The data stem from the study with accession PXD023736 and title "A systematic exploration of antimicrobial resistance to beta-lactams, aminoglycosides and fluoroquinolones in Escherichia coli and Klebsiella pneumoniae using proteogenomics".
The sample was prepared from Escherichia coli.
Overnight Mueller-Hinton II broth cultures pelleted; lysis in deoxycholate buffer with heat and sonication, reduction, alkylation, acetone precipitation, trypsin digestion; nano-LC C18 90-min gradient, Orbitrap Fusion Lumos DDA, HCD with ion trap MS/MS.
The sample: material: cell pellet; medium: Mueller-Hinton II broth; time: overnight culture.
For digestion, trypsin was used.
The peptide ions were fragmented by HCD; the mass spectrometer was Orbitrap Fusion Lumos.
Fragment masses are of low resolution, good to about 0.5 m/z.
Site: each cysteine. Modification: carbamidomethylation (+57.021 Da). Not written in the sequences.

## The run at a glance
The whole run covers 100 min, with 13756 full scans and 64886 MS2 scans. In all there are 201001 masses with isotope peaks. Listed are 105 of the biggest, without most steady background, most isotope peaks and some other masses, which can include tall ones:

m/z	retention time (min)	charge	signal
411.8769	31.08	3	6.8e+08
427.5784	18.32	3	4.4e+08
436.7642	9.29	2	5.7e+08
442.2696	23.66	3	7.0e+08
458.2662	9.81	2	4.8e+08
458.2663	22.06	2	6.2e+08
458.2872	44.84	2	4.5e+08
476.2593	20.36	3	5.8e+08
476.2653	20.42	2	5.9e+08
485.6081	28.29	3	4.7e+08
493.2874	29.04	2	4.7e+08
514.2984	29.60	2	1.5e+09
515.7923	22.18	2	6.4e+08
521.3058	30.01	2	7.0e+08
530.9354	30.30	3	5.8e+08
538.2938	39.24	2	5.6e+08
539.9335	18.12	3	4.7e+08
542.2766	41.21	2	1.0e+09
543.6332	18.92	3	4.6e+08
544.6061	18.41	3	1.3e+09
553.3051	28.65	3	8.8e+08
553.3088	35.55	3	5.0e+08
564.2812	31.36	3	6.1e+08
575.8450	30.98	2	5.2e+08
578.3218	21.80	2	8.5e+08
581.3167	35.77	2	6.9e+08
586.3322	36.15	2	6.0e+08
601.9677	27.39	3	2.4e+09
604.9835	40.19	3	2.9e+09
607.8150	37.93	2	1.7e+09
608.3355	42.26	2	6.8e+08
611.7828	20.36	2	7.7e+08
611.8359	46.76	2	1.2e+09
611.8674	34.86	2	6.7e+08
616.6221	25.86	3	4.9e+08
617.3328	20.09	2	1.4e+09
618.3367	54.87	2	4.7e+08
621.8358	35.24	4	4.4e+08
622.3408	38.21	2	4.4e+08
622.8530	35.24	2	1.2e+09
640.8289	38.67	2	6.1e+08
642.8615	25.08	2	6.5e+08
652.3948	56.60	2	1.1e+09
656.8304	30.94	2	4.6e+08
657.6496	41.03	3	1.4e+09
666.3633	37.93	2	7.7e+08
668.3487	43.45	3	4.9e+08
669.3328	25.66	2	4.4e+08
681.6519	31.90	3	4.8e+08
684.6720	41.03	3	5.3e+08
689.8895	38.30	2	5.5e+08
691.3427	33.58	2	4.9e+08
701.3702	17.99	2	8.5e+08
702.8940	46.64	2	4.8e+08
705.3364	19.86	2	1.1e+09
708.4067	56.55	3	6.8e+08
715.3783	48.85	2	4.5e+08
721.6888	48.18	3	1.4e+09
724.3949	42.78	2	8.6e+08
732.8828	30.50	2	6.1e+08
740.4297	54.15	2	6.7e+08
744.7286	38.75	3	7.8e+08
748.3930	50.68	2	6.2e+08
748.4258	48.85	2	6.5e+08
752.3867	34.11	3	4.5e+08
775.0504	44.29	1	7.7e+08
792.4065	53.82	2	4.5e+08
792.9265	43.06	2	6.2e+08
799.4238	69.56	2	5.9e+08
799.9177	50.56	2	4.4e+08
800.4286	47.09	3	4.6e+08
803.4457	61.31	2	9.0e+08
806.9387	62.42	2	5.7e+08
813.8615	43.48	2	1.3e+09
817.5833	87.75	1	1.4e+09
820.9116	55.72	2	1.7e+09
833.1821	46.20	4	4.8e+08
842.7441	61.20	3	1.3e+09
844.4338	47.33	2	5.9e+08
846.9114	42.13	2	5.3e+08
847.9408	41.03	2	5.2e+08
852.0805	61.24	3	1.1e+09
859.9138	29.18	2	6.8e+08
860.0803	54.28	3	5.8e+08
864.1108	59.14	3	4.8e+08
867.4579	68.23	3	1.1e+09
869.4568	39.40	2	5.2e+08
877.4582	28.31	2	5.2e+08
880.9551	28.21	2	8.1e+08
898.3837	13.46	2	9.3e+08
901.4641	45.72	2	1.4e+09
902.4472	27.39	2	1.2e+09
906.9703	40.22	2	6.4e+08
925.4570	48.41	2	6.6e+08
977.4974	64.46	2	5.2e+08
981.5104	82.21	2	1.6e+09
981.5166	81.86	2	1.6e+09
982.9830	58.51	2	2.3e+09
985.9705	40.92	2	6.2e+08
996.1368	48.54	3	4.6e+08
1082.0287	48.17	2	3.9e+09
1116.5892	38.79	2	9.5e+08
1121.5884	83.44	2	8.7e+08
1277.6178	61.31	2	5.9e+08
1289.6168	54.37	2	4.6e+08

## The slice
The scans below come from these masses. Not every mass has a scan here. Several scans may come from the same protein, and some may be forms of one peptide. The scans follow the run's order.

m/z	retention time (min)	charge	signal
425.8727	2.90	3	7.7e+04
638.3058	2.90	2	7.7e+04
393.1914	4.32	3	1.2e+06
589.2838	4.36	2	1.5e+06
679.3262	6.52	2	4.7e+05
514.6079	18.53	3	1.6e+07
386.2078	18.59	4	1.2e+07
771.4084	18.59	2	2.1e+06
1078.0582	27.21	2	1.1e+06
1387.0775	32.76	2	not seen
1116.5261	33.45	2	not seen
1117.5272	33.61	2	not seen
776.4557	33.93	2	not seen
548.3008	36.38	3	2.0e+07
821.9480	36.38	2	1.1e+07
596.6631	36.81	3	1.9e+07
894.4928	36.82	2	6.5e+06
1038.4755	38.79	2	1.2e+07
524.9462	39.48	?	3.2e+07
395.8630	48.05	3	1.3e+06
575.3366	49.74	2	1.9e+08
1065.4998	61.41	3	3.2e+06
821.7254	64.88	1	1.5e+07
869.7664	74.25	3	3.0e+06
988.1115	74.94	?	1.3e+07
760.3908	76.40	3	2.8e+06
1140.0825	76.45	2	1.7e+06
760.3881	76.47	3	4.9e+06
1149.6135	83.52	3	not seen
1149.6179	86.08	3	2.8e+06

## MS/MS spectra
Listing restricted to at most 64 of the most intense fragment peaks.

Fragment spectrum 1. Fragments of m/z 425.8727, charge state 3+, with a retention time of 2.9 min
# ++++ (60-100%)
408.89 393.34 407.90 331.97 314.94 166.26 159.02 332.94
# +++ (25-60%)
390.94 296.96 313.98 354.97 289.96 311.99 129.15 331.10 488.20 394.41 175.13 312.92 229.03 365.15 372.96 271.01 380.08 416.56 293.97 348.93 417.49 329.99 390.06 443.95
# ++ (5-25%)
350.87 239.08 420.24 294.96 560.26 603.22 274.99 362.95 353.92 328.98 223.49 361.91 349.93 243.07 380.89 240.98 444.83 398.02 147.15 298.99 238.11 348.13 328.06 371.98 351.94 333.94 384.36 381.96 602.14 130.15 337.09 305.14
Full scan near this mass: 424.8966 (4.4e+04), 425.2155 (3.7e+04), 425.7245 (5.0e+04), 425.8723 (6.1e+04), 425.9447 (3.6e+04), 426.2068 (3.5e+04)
Peaks accounted for:
y1 175.13
y2 331.10
y9++ 560.26
b4 488.20
b5 602.14
a1 129.15
Best candidate: RESDNVEDRR
How sure: 99%
Other contenders: n/a
Source protein: Uncharacterized protein YpfJ (ypfJ, P64431)

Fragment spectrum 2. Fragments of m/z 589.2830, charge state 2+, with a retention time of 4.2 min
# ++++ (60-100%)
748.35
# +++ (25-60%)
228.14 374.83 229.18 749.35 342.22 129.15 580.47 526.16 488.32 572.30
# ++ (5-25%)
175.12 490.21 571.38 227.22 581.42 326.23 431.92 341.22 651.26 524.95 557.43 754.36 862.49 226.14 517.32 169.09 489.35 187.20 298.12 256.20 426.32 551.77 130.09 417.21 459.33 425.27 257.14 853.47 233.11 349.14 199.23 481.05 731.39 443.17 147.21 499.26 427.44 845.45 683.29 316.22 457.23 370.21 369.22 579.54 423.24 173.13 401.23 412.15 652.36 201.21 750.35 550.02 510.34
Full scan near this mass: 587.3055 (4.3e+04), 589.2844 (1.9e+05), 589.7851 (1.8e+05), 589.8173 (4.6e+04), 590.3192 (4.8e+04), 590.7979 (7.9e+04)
Peaks accounted for:
y1 175.12
y3 417.21
y4 488.32
y5 651.26
y5++ 326.23
y6 748.35
y6++ 374.83
y7 862.49
y7++ 431.92
y9++ 524.95
b2 187.20
b3 316.22
y6-NH3 731.39
y7-NH3 845.45
b2-H2O 169.09
b3-H2O 298.12
b4-H2O 412.15
precursor-H2O++ 580.47
y5 isotope 652.36
y6 isotope 749.35
Best candidate: EGENPYANKR
How sure: 99%
Other contenders: n/a
Source protein: GTPase Der (der, P0A6P6)

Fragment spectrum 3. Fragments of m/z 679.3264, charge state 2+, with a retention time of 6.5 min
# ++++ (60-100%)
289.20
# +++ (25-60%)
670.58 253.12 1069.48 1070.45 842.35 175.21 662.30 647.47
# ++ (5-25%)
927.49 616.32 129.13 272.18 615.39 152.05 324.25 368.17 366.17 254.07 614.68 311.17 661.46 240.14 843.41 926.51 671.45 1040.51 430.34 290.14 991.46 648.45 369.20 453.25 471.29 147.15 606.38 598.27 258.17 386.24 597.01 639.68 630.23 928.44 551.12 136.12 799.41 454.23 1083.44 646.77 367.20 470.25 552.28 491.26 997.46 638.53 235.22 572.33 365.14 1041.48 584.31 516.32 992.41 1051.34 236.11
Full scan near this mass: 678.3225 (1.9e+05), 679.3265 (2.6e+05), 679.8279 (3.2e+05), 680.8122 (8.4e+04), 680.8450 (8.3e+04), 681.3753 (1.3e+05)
Peaks accounted for:
y1 175.21
y2 289.20
y4 491.26
y5 647.47
y7++ 430.34
y10++ 551.12
b2 258.17
b4 386.24
b10 1069.48
y2-NH3 272.18
y7-NH3 842.35
y10-NH3 1083.44
b2-H2O 240.14
b3-H2O 311.17
b4-H2O 368.17
b10-H2O 1051.34
a5 471.29
precursor-H2O++ 670.58
y5 isotope 648.45
y7-NH3 isotope 843.41
b10 isotope 1070.45
Best candidate: EQAGIPDRSDNR
How sure: 99%
Other contenders: n/a
Source protein: Chaperone protein HscA (hscA, P0A6Z2)

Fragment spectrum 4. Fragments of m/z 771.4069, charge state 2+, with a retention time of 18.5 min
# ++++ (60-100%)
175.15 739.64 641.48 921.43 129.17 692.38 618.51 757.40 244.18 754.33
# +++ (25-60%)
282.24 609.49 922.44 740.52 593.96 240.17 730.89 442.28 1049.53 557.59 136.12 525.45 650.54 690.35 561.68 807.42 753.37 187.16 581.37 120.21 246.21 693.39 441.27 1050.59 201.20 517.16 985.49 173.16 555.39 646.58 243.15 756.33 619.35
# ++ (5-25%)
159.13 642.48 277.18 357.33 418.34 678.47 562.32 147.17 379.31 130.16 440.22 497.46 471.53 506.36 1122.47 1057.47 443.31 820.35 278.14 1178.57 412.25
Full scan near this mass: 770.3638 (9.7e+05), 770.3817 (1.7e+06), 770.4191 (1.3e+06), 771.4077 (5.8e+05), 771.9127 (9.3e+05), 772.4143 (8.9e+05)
Peaks accounted for:
y1 175.15
y2 246.21
y4 506.36
y6 756.33
y8 985.49
y11++ 678.47
b2 187.16
b3-H2O 282.24
a2 159.13
y9++ or b5 557.59
Best candidate: VSLEKNDHLM(ox)LAR
How sure: 99%
Other contenders: n/a
Source protein: Glucose-1-phosphate adenylyltransferase (glgC, P0A6V3)

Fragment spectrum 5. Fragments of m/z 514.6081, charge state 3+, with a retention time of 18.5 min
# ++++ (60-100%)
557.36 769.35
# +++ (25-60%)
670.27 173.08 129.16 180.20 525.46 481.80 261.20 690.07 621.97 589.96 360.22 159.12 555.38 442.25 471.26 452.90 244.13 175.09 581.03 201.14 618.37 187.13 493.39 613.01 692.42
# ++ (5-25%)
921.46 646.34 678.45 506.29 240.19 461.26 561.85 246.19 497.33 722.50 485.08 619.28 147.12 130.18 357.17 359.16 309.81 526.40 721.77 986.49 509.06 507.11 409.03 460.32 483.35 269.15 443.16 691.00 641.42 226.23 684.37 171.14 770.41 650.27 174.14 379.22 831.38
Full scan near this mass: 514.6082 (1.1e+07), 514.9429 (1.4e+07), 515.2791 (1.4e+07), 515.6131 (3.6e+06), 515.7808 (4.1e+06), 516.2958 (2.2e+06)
Same neutral mass as scan 4, at another charge and at about the same time. The peaks in common include that scan's b2, y1, y2, y4 and y11++.
Peaks accounted for:
y1 175.09
y2 246.19
y3 359.16
y3++ 180.20
y4 506.29
y8++ 493.39
y10++ 621.97
y11++ 678.45
y11+++ 452.90
y12++ 721.77
y12+++ 481.80
b2 187.13
b12++ 684.37
a2 159.12
b5 or y9++ 557.36
Best candidate: VSLEKNDHLM(ox)LAR
How sure: 99%
Other contenders: n/a
Source protein: Glucose-1-phosphate adenylyltransferase (glgC, P0A6V3)

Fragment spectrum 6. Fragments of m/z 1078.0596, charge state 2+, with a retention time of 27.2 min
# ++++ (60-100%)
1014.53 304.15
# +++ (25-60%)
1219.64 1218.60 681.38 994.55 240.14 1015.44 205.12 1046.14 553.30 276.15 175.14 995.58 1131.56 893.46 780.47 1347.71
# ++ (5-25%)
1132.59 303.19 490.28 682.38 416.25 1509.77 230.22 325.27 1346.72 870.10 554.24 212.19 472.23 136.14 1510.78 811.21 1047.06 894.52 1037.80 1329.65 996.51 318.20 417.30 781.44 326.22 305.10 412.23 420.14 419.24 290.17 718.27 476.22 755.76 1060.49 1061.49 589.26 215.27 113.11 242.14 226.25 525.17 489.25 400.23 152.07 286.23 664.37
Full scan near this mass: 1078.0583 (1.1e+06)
Peaks accounted for:
y1 175.14
y2 303.19
y3 416.25
y4 553.30
y5 681.38
y6 780.47
y7 893.46
y8 994.55
y9 1131.56
y10 1218.60
y11 1346.72
y12 1509.77
y14++ 870.10
b2 205.12
b3 304.15
y5-NH3 664.37
y11-NH3 1329.65
a3 276.15
a5 490.28
a12 1347.71
y2-NH3 or b3-H2O 286.23
Y immonium 136.14
y6 isotope 781.44
y7 isotope 894.52
y9 isotope 1132.59
y12 isotope 1510.78
Best candidate: M(ox)GVITQYQSHTLVQHIQR
How sure: 99%
Other contenders: n/a
Source protein: Glucose-1-phosphate adenylyltransferase (glgC, P0A6V3)

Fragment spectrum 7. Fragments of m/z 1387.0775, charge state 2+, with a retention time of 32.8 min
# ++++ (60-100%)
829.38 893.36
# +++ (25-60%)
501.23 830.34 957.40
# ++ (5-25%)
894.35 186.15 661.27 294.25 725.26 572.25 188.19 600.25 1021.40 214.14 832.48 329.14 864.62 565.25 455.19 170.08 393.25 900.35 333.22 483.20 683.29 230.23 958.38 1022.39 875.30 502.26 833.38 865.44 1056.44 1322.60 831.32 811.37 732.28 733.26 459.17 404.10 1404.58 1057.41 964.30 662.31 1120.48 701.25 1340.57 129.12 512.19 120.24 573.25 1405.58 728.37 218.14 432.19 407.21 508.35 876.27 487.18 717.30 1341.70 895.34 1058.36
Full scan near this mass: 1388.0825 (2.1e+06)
Peaks accounted for:
y2 294.25
y3 393.25
y4 508.35
y5 565.25
y6 725.26
y8 893.36
y9 964.30
y10 1021.40
y11 1120.48
b2 214.14
y1-H2O 129.12
y8-H2O 875.30
y17-H2O++ 832.48
b5-H2O 487.18
b7-NH3 717.30
a2 186.15
F immonium 120.24
y8 isotope 894.35
y10 isotope 1022.39
Best candidate: NVGSFDNNDENVGSGM(ox)VGAPACGDVM(ox)K
How sure: 90%
Other contenders: n/a
Source protein: Iron-sulfur cluster assembly scaffold protein IscU (iscU, P0ACD6)

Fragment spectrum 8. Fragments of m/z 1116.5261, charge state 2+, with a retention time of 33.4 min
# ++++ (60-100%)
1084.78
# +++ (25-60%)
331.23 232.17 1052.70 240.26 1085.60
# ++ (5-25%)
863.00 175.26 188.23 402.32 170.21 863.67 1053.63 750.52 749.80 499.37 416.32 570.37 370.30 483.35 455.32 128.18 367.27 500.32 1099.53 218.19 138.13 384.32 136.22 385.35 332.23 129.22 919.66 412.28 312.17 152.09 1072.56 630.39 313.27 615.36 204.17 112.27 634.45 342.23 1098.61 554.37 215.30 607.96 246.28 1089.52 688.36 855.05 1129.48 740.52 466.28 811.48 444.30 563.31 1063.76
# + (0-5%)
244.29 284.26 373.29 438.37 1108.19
Peaks accounted for:
y1 175.26
y3 402.32
y9 1089.52
y11++ 630.39
b2 232.17
b4 444.30
y3-H2O 384.32
y4-H2O 499.37
y9-NH3 1072.56
y10-NH3 1129.48
a2 204.17
a4 416.32
b3 or y2 331.23
Best candidate: ACVIPEGM(ox)VIGENAEEDARR
How sure: 90%
Other contenders: n/a
Source protein: Glucose-1-phosphate adenylyltransferase (glgC, P0A6V3)

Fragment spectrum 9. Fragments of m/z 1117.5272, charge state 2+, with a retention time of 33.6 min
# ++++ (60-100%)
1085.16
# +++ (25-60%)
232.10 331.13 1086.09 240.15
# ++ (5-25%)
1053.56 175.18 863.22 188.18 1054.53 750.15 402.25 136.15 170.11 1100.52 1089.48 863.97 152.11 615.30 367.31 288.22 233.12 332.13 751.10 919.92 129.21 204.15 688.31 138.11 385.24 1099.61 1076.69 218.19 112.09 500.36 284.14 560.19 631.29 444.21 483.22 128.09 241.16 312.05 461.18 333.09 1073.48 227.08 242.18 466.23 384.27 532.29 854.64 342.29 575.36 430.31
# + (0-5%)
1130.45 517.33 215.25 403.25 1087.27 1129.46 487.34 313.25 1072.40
Peaks accounted for:
y1 175.18
y3 402.25
y4 517.33
y9 1089.48
b2 232.10
b4 444.21
y3-H2O 384.27
y3-NH3 385.24
y9-NH3 1072.40
y10-NH3 1129.46
a2 204.15
b3 or y2 331.13
y3 isotope 403.25
Best candidate: ACVIPEGM(ox)VIGENAEEDARR at M+2
How sure: 90%
Other contenders: n/a
Source protein: Glucose-1-phosphate adenylyltransferase (glgC, P0A6V3)

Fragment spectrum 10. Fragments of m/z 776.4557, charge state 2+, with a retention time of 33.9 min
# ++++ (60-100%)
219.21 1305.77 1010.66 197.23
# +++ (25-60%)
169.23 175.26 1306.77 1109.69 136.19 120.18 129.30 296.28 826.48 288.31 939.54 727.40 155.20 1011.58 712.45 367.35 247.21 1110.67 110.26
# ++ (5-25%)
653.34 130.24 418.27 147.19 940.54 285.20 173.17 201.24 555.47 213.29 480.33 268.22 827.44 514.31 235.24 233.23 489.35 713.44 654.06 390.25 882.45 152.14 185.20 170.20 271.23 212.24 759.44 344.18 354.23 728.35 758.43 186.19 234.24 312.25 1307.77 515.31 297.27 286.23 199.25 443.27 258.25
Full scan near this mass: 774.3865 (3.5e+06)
Peaks accounted for:
y1 147.19
y5 514.31
y7 727.40
y8 826.48
y9 939.54
y10 1010.66
y11 1109.69
y11++ 555.47
y13 1305.77
b2 247.21
b3 344.18
b4 443.27
b9 882.45
y3-H2O 285.20
a1 120.18
a2 219.21
y6-NH3 or y13++ 653.34
y7 isotope 728.35
y8 isotope 827.44
y9 isotope 940.54
y10 isotope 1011.58
y11 isotope 1110.67
y13 isotope 1306.77
Best candidate: M(ox)VPVVALVGRPNVGK
How sure: 99%
Other contenders: n/a
Source protein: GTPase Der (der, P0A6P6)

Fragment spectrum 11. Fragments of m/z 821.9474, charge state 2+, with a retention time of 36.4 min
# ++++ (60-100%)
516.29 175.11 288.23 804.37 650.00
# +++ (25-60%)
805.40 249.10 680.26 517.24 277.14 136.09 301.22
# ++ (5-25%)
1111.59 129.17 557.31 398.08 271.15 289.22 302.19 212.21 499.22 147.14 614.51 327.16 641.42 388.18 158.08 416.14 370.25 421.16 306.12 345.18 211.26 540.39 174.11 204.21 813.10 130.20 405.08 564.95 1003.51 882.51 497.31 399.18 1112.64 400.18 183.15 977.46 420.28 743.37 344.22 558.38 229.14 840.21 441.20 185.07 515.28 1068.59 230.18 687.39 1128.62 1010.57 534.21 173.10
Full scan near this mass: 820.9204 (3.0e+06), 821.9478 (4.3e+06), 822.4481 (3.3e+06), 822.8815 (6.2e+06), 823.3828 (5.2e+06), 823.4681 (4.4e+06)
Peaks accounted for:
y1 175.11
y4 557.31
y9 1128.62
y9++ 564.95
y10++ 614.51
y11++ 650.00
b4 345.18
b5 416.14
b6 515.28
y1-NH3 158.08
y4-NH3 540.39
y7-NH3 882.51
y8-NH3 1010.57
y9-NH3 1111.59
b3-H2O 212.21
b4-H2O 327.16
b5-H2O 398.08
b6-H2O 497.31
b11-H2O 1068.59
a5 388.18
precursor-H2O++ 813.10
y4 isotope 558.38
y9-NH3 isotope 1112.64
Best candidate: GTADAVTQNLDIIRR
How sure: 99%
Other contenders: n/a
Source protein: Glucose-1-phosphate adenylyltransferase (glgC, P0A6V3)

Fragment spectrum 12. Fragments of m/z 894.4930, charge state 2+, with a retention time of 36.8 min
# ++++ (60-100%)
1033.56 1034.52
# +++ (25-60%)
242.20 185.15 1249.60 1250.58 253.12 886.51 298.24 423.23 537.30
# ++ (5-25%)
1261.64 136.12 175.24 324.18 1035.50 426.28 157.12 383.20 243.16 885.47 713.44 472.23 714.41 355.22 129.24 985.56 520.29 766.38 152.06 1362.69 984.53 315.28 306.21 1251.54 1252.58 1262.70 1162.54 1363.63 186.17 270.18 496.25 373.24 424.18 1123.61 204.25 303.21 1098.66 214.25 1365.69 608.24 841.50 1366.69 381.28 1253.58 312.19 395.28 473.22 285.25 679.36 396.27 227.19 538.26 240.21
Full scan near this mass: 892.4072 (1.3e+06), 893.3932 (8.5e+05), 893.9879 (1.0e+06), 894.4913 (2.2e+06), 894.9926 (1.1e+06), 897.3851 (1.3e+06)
Peaks accounted for:
y1 175.24
y2 303.21
y4 537.30
y5 608.24
y6 679.36
y7 766.38
y10 1033.56
y11 1162.54
y12 1249.60
y13 1362.69
b2 185.15
b3 298.24
b4 426.28
y2-H2O 285.25
y3-NH3 423.23
y4-NH3 520.29
a3 270.18
a2 or y1-H2O 157.12
precursor-H2O++ 885.47
y4 isotope 538.26
y10 isotope 1034.52
y12 isotope 1250.58
y13 isotope 1363.63
Best candidate: ALLQISEPGLSAAPHQR
How sure: 99%
Other contenders: n/a
Source protein: Chaperone protein HscA (hscA, P0A6Z2)

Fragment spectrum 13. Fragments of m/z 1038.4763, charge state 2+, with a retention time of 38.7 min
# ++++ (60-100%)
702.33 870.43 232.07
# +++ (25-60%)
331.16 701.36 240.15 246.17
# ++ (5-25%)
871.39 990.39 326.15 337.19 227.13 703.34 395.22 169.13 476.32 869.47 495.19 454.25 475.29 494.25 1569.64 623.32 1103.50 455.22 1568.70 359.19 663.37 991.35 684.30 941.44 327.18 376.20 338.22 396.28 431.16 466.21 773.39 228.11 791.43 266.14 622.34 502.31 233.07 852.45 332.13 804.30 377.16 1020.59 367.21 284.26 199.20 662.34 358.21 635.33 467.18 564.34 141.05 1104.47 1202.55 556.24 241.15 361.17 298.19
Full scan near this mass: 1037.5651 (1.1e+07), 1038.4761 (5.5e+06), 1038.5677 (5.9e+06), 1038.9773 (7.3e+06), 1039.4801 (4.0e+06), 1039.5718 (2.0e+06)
Peaks accounted for:
y2 246.17
y3 361.17
y7 804.30
y9 990.39
y10 1103.50
y11 1202.55
b2 232.07
b3 331.16
b15-H2O 1568.70
y9 isotope 991.35
y10 isotope 1104.47
b15-H2O isotope 1569.64
Best candidate: ACVIPEGM(ox)VIGENAEEDAR
How sure: 99%
Other contenders: n/a
Source protein: Glucose-1-phosphate adenylyltransferase (glgC, P0A6V3)

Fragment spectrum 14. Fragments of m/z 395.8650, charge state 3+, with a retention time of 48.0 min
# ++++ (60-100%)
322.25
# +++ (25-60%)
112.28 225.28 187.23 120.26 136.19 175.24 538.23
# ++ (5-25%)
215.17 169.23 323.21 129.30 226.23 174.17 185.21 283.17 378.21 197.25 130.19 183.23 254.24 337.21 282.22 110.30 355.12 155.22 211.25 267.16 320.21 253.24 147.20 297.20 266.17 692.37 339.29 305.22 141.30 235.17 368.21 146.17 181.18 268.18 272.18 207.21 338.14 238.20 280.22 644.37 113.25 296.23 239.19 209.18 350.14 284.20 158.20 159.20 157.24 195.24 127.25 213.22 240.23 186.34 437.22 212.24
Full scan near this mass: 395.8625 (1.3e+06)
Peaks accounted for: none
Best candidate: not identified

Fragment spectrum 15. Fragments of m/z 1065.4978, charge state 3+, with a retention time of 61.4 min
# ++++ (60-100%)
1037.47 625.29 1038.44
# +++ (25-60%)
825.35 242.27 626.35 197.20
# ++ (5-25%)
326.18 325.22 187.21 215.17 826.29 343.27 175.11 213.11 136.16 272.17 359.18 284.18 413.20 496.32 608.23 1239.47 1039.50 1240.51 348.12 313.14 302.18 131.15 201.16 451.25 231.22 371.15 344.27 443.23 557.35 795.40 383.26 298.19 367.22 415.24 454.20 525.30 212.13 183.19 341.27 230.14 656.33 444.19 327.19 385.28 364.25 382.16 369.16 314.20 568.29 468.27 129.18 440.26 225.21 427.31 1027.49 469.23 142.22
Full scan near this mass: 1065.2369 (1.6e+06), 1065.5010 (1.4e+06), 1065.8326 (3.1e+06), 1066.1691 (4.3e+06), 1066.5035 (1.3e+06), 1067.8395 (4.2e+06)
Peaks accounted for:
y1 175.11
y2++ 183.19
y4 625.29
y4++ 313.14
y6 825.35
y6++ 413.20
y8 1037.47
y10 1239.47
b2 215.17
b4 415.24
b7 656.33
b10 1027.49
y2-NH3 348.12
y4-NH3 608.23
b2-H2O 197.20
b3-H2O 326.18
b5-H2O 454.20
a2 187.21
a6 557.35
Y immonium 136.16
y4 isotope 626.35
y6 isotope 826.29
y8 isotope 1038.44
Best candidate: ITEAGLAYAHPFPLSCVQSDPDAEPYW(kyn)R
How sure: 40%
Other contenders: n/a
Source protein: Glucose-1-phosphate adenylyltransferase (glgC, P0A6V3), if the peptide is right

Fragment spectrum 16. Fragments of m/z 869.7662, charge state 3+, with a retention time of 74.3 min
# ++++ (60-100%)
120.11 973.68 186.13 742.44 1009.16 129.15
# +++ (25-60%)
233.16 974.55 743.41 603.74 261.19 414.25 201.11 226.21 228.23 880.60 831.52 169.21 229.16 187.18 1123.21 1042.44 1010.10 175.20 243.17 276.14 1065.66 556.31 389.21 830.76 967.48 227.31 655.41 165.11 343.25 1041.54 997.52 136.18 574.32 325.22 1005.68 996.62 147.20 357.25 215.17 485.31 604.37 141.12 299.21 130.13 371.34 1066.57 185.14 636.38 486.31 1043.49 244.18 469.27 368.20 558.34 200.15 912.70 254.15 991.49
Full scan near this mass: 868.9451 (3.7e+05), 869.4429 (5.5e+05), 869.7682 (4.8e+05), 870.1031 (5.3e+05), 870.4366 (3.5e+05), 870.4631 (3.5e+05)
Peaks accounted for:
y1 175.20
y14++ 912.70
y16++ 1005.68
b2 186.13
b3 299.21
b4 414.25
y3-NH3 368.20
y4-NH3 558.34
Y immonium 136.18
Best candidate: ANLDLASVVPELDM(ox)YDRNW(kyn)PIR
How sure: 30%
Other contenders: n/a
Source protein: Glucose-1-phosphate adenylyltransferase (glgC, P0A6V3), if the peptide is right

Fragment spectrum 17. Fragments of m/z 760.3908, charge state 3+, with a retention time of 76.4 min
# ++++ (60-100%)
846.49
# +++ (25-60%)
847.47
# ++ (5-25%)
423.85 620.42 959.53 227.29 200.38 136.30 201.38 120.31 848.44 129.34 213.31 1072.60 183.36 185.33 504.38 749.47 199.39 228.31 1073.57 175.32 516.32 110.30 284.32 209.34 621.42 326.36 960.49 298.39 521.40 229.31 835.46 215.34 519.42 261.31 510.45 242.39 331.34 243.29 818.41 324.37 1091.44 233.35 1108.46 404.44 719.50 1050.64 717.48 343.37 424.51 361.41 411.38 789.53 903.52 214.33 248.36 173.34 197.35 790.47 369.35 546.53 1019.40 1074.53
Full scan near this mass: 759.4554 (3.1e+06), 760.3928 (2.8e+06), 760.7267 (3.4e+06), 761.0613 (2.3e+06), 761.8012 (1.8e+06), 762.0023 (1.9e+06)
Peaks accounted for:
y1 175.32
y3 331.34
y4 521.40
y4++ 261.31
y5 620.42
y6 749.47
y7 846.49
y7++ 423.85
y8 959.53
y9 1072.60
b7 835.46
b10 1108.46
b13++ 717.48
y4-NH3 504.38
b7-NH3 818.41
b9-H2O 1019.40
b10-NH3 1091.44
F immonium 120.31
y5 isotope 621.42
y7 isotope 847.47
y8 isotope 960.49
y9 isotope 1073.57
Best candidate: VNSFCNIDSAVLLPEVW(kyn)VGR
How sure: 90%
Other contenders: n/a
Source protein: Glucose-1-phosphate adenylyltransferase (glgC, P0A6V3)

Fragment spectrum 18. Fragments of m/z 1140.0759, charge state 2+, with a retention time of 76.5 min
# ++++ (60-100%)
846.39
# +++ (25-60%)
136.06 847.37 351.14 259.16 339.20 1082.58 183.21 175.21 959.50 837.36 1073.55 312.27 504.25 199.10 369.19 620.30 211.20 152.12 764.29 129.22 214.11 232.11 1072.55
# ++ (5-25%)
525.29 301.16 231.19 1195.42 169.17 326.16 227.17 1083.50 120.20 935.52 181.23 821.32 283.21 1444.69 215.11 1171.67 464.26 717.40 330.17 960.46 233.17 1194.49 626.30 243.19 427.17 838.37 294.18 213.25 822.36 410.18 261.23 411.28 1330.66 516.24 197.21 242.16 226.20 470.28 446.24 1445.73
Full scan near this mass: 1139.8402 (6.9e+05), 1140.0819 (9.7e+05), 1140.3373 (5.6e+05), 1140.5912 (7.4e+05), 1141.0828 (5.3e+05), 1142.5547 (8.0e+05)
Same neutral mass as scan 17, in a different charge state and at about the same time. Shared peaks include scan 17's y1, y5, y7, y8 and y9.
Peaks accounted for:
y1 175.21
y2 232.11
y5 620.30
y7 846.39
y8 959.50
y9 1072.55
y10 1171.67
y13 1444.69
b2 214.11
b3 301.16
y4-NH3 504.25
b2-NH3 197.21
b3-H2O 283.21
F immonium 120.20
y7 isotope 847.37
y8 isotope 960.46
y13 isotope 1445.73
Best candidate: VNSFCNIDSAVLLPEVW(kyn)VGR
How sure: 85%
Other contenders: n/a
Source protein: Glucose-1-phosphate adenylyltransferase (glgC, P0A6V3)

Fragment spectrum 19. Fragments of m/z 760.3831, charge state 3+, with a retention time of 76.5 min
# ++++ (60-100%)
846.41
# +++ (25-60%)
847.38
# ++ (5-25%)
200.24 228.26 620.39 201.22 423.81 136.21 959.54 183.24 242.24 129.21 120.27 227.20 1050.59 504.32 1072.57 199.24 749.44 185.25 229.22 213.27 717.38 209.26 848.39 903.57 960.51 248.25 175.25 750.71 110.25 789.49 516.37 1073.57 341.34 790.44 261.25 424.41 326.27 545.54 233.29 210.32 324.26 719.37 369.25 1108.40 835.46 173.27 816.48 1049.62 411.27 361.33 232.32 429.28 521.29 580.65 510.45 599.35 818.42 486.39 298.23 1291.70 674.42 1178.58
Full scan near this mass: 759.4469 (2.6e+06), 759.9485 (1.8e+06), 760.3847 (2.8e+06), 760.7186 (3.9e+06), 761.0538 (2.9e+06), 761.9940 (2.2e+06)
The same neutral mass as scan 18, in a different charge state and at about the same time. The peaks in common include scan 18's y1, y2, y5, y7, y8 and y9.
Peaks accounted for:
y1 175.25
y2 232.32
y4 521.29
y4++ 261.25
y5 620.39
y6 749.44
y7 846.41
y7++ 423.81
y8 959.54
y9 1072.57
b7 835.46
b10 1108.40
b13++ 717.38
y4-NH3 504.32
b7-NH3 818.42
y7 isotope 847.38
y8 isotope 960.51
y9 isotope 1073.57
Best candidate: VNSFCNIDSAVLLPEVW(kyn)VGR
How sure: 85%
Other contenders: n/a
Source protein: Glucose-1-phosphate adenylyltransferase (glgC, P0A6V3)

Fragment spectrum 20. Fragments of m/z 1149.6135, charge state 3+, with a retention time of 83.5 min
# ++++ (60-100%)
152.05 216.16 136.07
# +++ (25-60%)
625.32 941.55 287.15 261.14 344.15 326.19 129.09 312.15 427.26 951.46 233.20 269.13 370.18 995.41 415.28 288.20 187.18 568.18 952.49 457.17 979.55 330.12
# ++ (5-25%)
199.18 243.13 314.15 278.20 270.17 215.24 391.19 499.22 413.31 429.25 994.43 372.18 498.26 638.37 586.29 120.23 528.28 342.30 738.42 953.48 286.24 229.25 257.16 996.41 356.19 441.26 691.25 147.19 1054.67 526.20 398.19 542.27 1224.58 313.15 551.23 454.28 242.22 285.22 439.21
Peaks accounted for:
y1 147.19
y3++ 152.05
y6 625.32
y7 738.42
y10 951.46
b3 287.15
b5 457.17
b6 528.28
y1-H2O 129.09
y5-NH3 551.23
b3-H2O 269.13
b5-H2O 439.21
b8-H2O 638.37
b13-NH3 994.43
a4 372.18
a5 429.25
b2 or y4++ 216.16
y5 or b7-NH3 568.18
Best candidate: NTAIGAGAGALGGAVLTDGSTLGTLGGAAVGGVIGHQVGK at M+1
How sure: 60%
Other contenders: n/a
Source protein: Osmotically-inducible lipoprotein B (osmB, P0ADA9), if the peptide is right

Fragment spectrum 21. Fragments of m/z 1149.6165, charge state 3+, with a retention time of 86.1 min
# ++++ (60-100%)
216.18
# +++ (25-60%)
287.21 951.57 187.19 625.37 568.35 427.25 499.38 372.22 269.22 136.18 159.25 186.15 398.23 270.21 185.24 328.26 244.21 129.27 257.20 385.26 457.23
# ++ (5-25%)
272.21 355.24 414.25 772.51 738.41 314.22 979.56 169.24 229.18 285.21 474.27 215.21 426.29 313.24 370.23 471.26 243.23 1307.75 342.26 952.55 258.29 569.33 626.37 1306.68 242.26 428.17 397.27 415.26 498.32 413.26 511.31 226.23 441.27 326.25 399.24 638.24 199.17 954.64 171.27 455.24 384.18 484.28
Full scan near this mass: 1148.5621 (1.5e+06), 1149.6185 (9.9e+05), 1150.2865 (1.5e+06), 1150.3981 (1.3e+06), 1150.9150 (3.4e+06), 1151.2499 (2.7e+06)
Peaks accounted for:
y5 568.35
y6 625.37
y6++ 313.24
y7 738.41
y10 951.57
y15 1306.68
b3 287.21
b5 457.23
y2-H2O 186.15
y2-NH3 187.19
y4-H2O 413.26
y4-NH3 414.25
b3-H2O 269.22
b6-NH3 511.31
a4 372.22
b2 or y4++ 216.18
y10 isotope 952.55
Best candidate: NTAIGAGAGALGGAVLTDGSTLGTLGGAAVGGVIGHQVGK at M+1
How sure: 55%
Other contenders: n/a
Source protein: Osmotically-inducible lipoprotein B (osmB, P0ADA9), if the peptide is right

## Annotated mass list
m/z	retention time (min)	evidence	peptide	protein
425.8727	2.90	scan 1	RESDNVEDRR	ypfJ
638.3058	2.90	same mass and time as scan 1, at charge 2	RESDNVEDRR	ypfJ
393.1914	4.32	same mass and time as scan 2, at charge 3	EGENPYANKR	der
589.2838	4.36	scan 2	EGENPYANKR	der
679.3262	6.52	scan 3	EQAGIPDRSDNR	hscA
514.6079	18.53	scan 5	VSLEKNDHLM(ox)LAR	glgC
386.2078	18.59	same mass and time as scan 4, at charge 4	VSLEKNDHLM(ox)LAR	glgC
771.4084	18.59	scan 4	VSLEKNDHLM(ox)LAR	glgC
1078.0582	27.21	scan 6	M(ox)GVITQYQSHTLVQHIQR	glgC
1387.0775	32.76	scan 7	NVGSFDNNDENVGSGM(ox)VGAPACGDVM(ox)K	iscU
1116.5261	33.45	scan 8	ACVIPEGM(ox)VIGENAEEDARR	glgC
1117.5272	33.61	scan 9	ACVIPEGM(ox)VIGENAEEDARR at M+2	glgC
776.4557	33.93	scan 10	M(ox)VPVVALVGRPNVGK	der
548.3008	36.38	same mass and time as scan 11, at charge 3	GTADAVTQNLDIIRR	glgC
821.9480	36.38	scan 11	GTADAVTQNLDIIRR	glgC
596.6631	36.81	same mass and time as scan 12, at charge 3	ALLQISEPGLSAAPHQR	hscA
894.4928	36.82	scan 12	ALLQISEPGLSAAPHQR	hscA
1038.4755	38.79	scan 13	ACVIPEGM(ox)VIGENAEEDAR	glgC
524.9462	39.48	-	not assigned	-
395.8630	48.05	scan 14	not assigned	-
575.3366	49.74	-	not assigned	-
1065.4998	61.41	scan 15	ITEAGLAYAHPFPLSCVQSDPDAEPYW(kyn)R (only a guess)	glgC, if the peptide is right
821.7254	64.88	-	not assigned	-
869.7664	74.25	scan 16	ANLDLASVVPELDM(ox)YDRNW(kyn)PIR (only a guess)	glgC, if the peptide is right
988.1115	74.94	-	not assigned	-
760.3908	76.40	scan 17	VNSFCNIDSAVLLPEVW(kyn)VGR	glgC
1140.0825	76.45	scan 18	VNSFCNIDSAVLLPEVW(kyn)VGR	glgC
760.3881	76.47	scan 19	VNSFCNIDSAVLLPEVW(kyn)VGR	glgC
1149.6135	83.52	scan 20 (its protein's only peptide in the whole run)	NTAIGAGAGALGGAVLTDGSTLGTLGGAAVGGVIGHQVGK at M+1 (uncertain)	osmB, if the peptide is right (rests on one peptide)
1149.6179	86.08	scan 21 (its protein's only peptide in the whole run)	NTAIGAGAGALGGAVLTDGSTLGTLGGAAVGGVIGHQVGK at M+1 (uncertain)	osmB, if the peptide is right (rests on one peptide)

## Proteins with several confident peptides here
- Scans 2 and 10: 2 peptides of GTPase Der (der, P0A6P6). These scans cover residues 1-15 and 459-468 of its 490 residues.
- Scans 3 and 12: 2 peptides of Chaperone protein HscA (hscA, P0A6Z2). These scans cover residues 2-18 and 251-262 of its 616 residues.
- Scans 4, 5, 6, 8, 9, 11, 13, 17, 18 and 19: 6 peptides of Glucose-1-phosphate adenylyltransferase (glgC, P0A6V3). These scans cover residues 2-14, 69-86, 116-130, 356-375 and 387-406 of its 431 residues. Scans 15 and 16 may belong here too.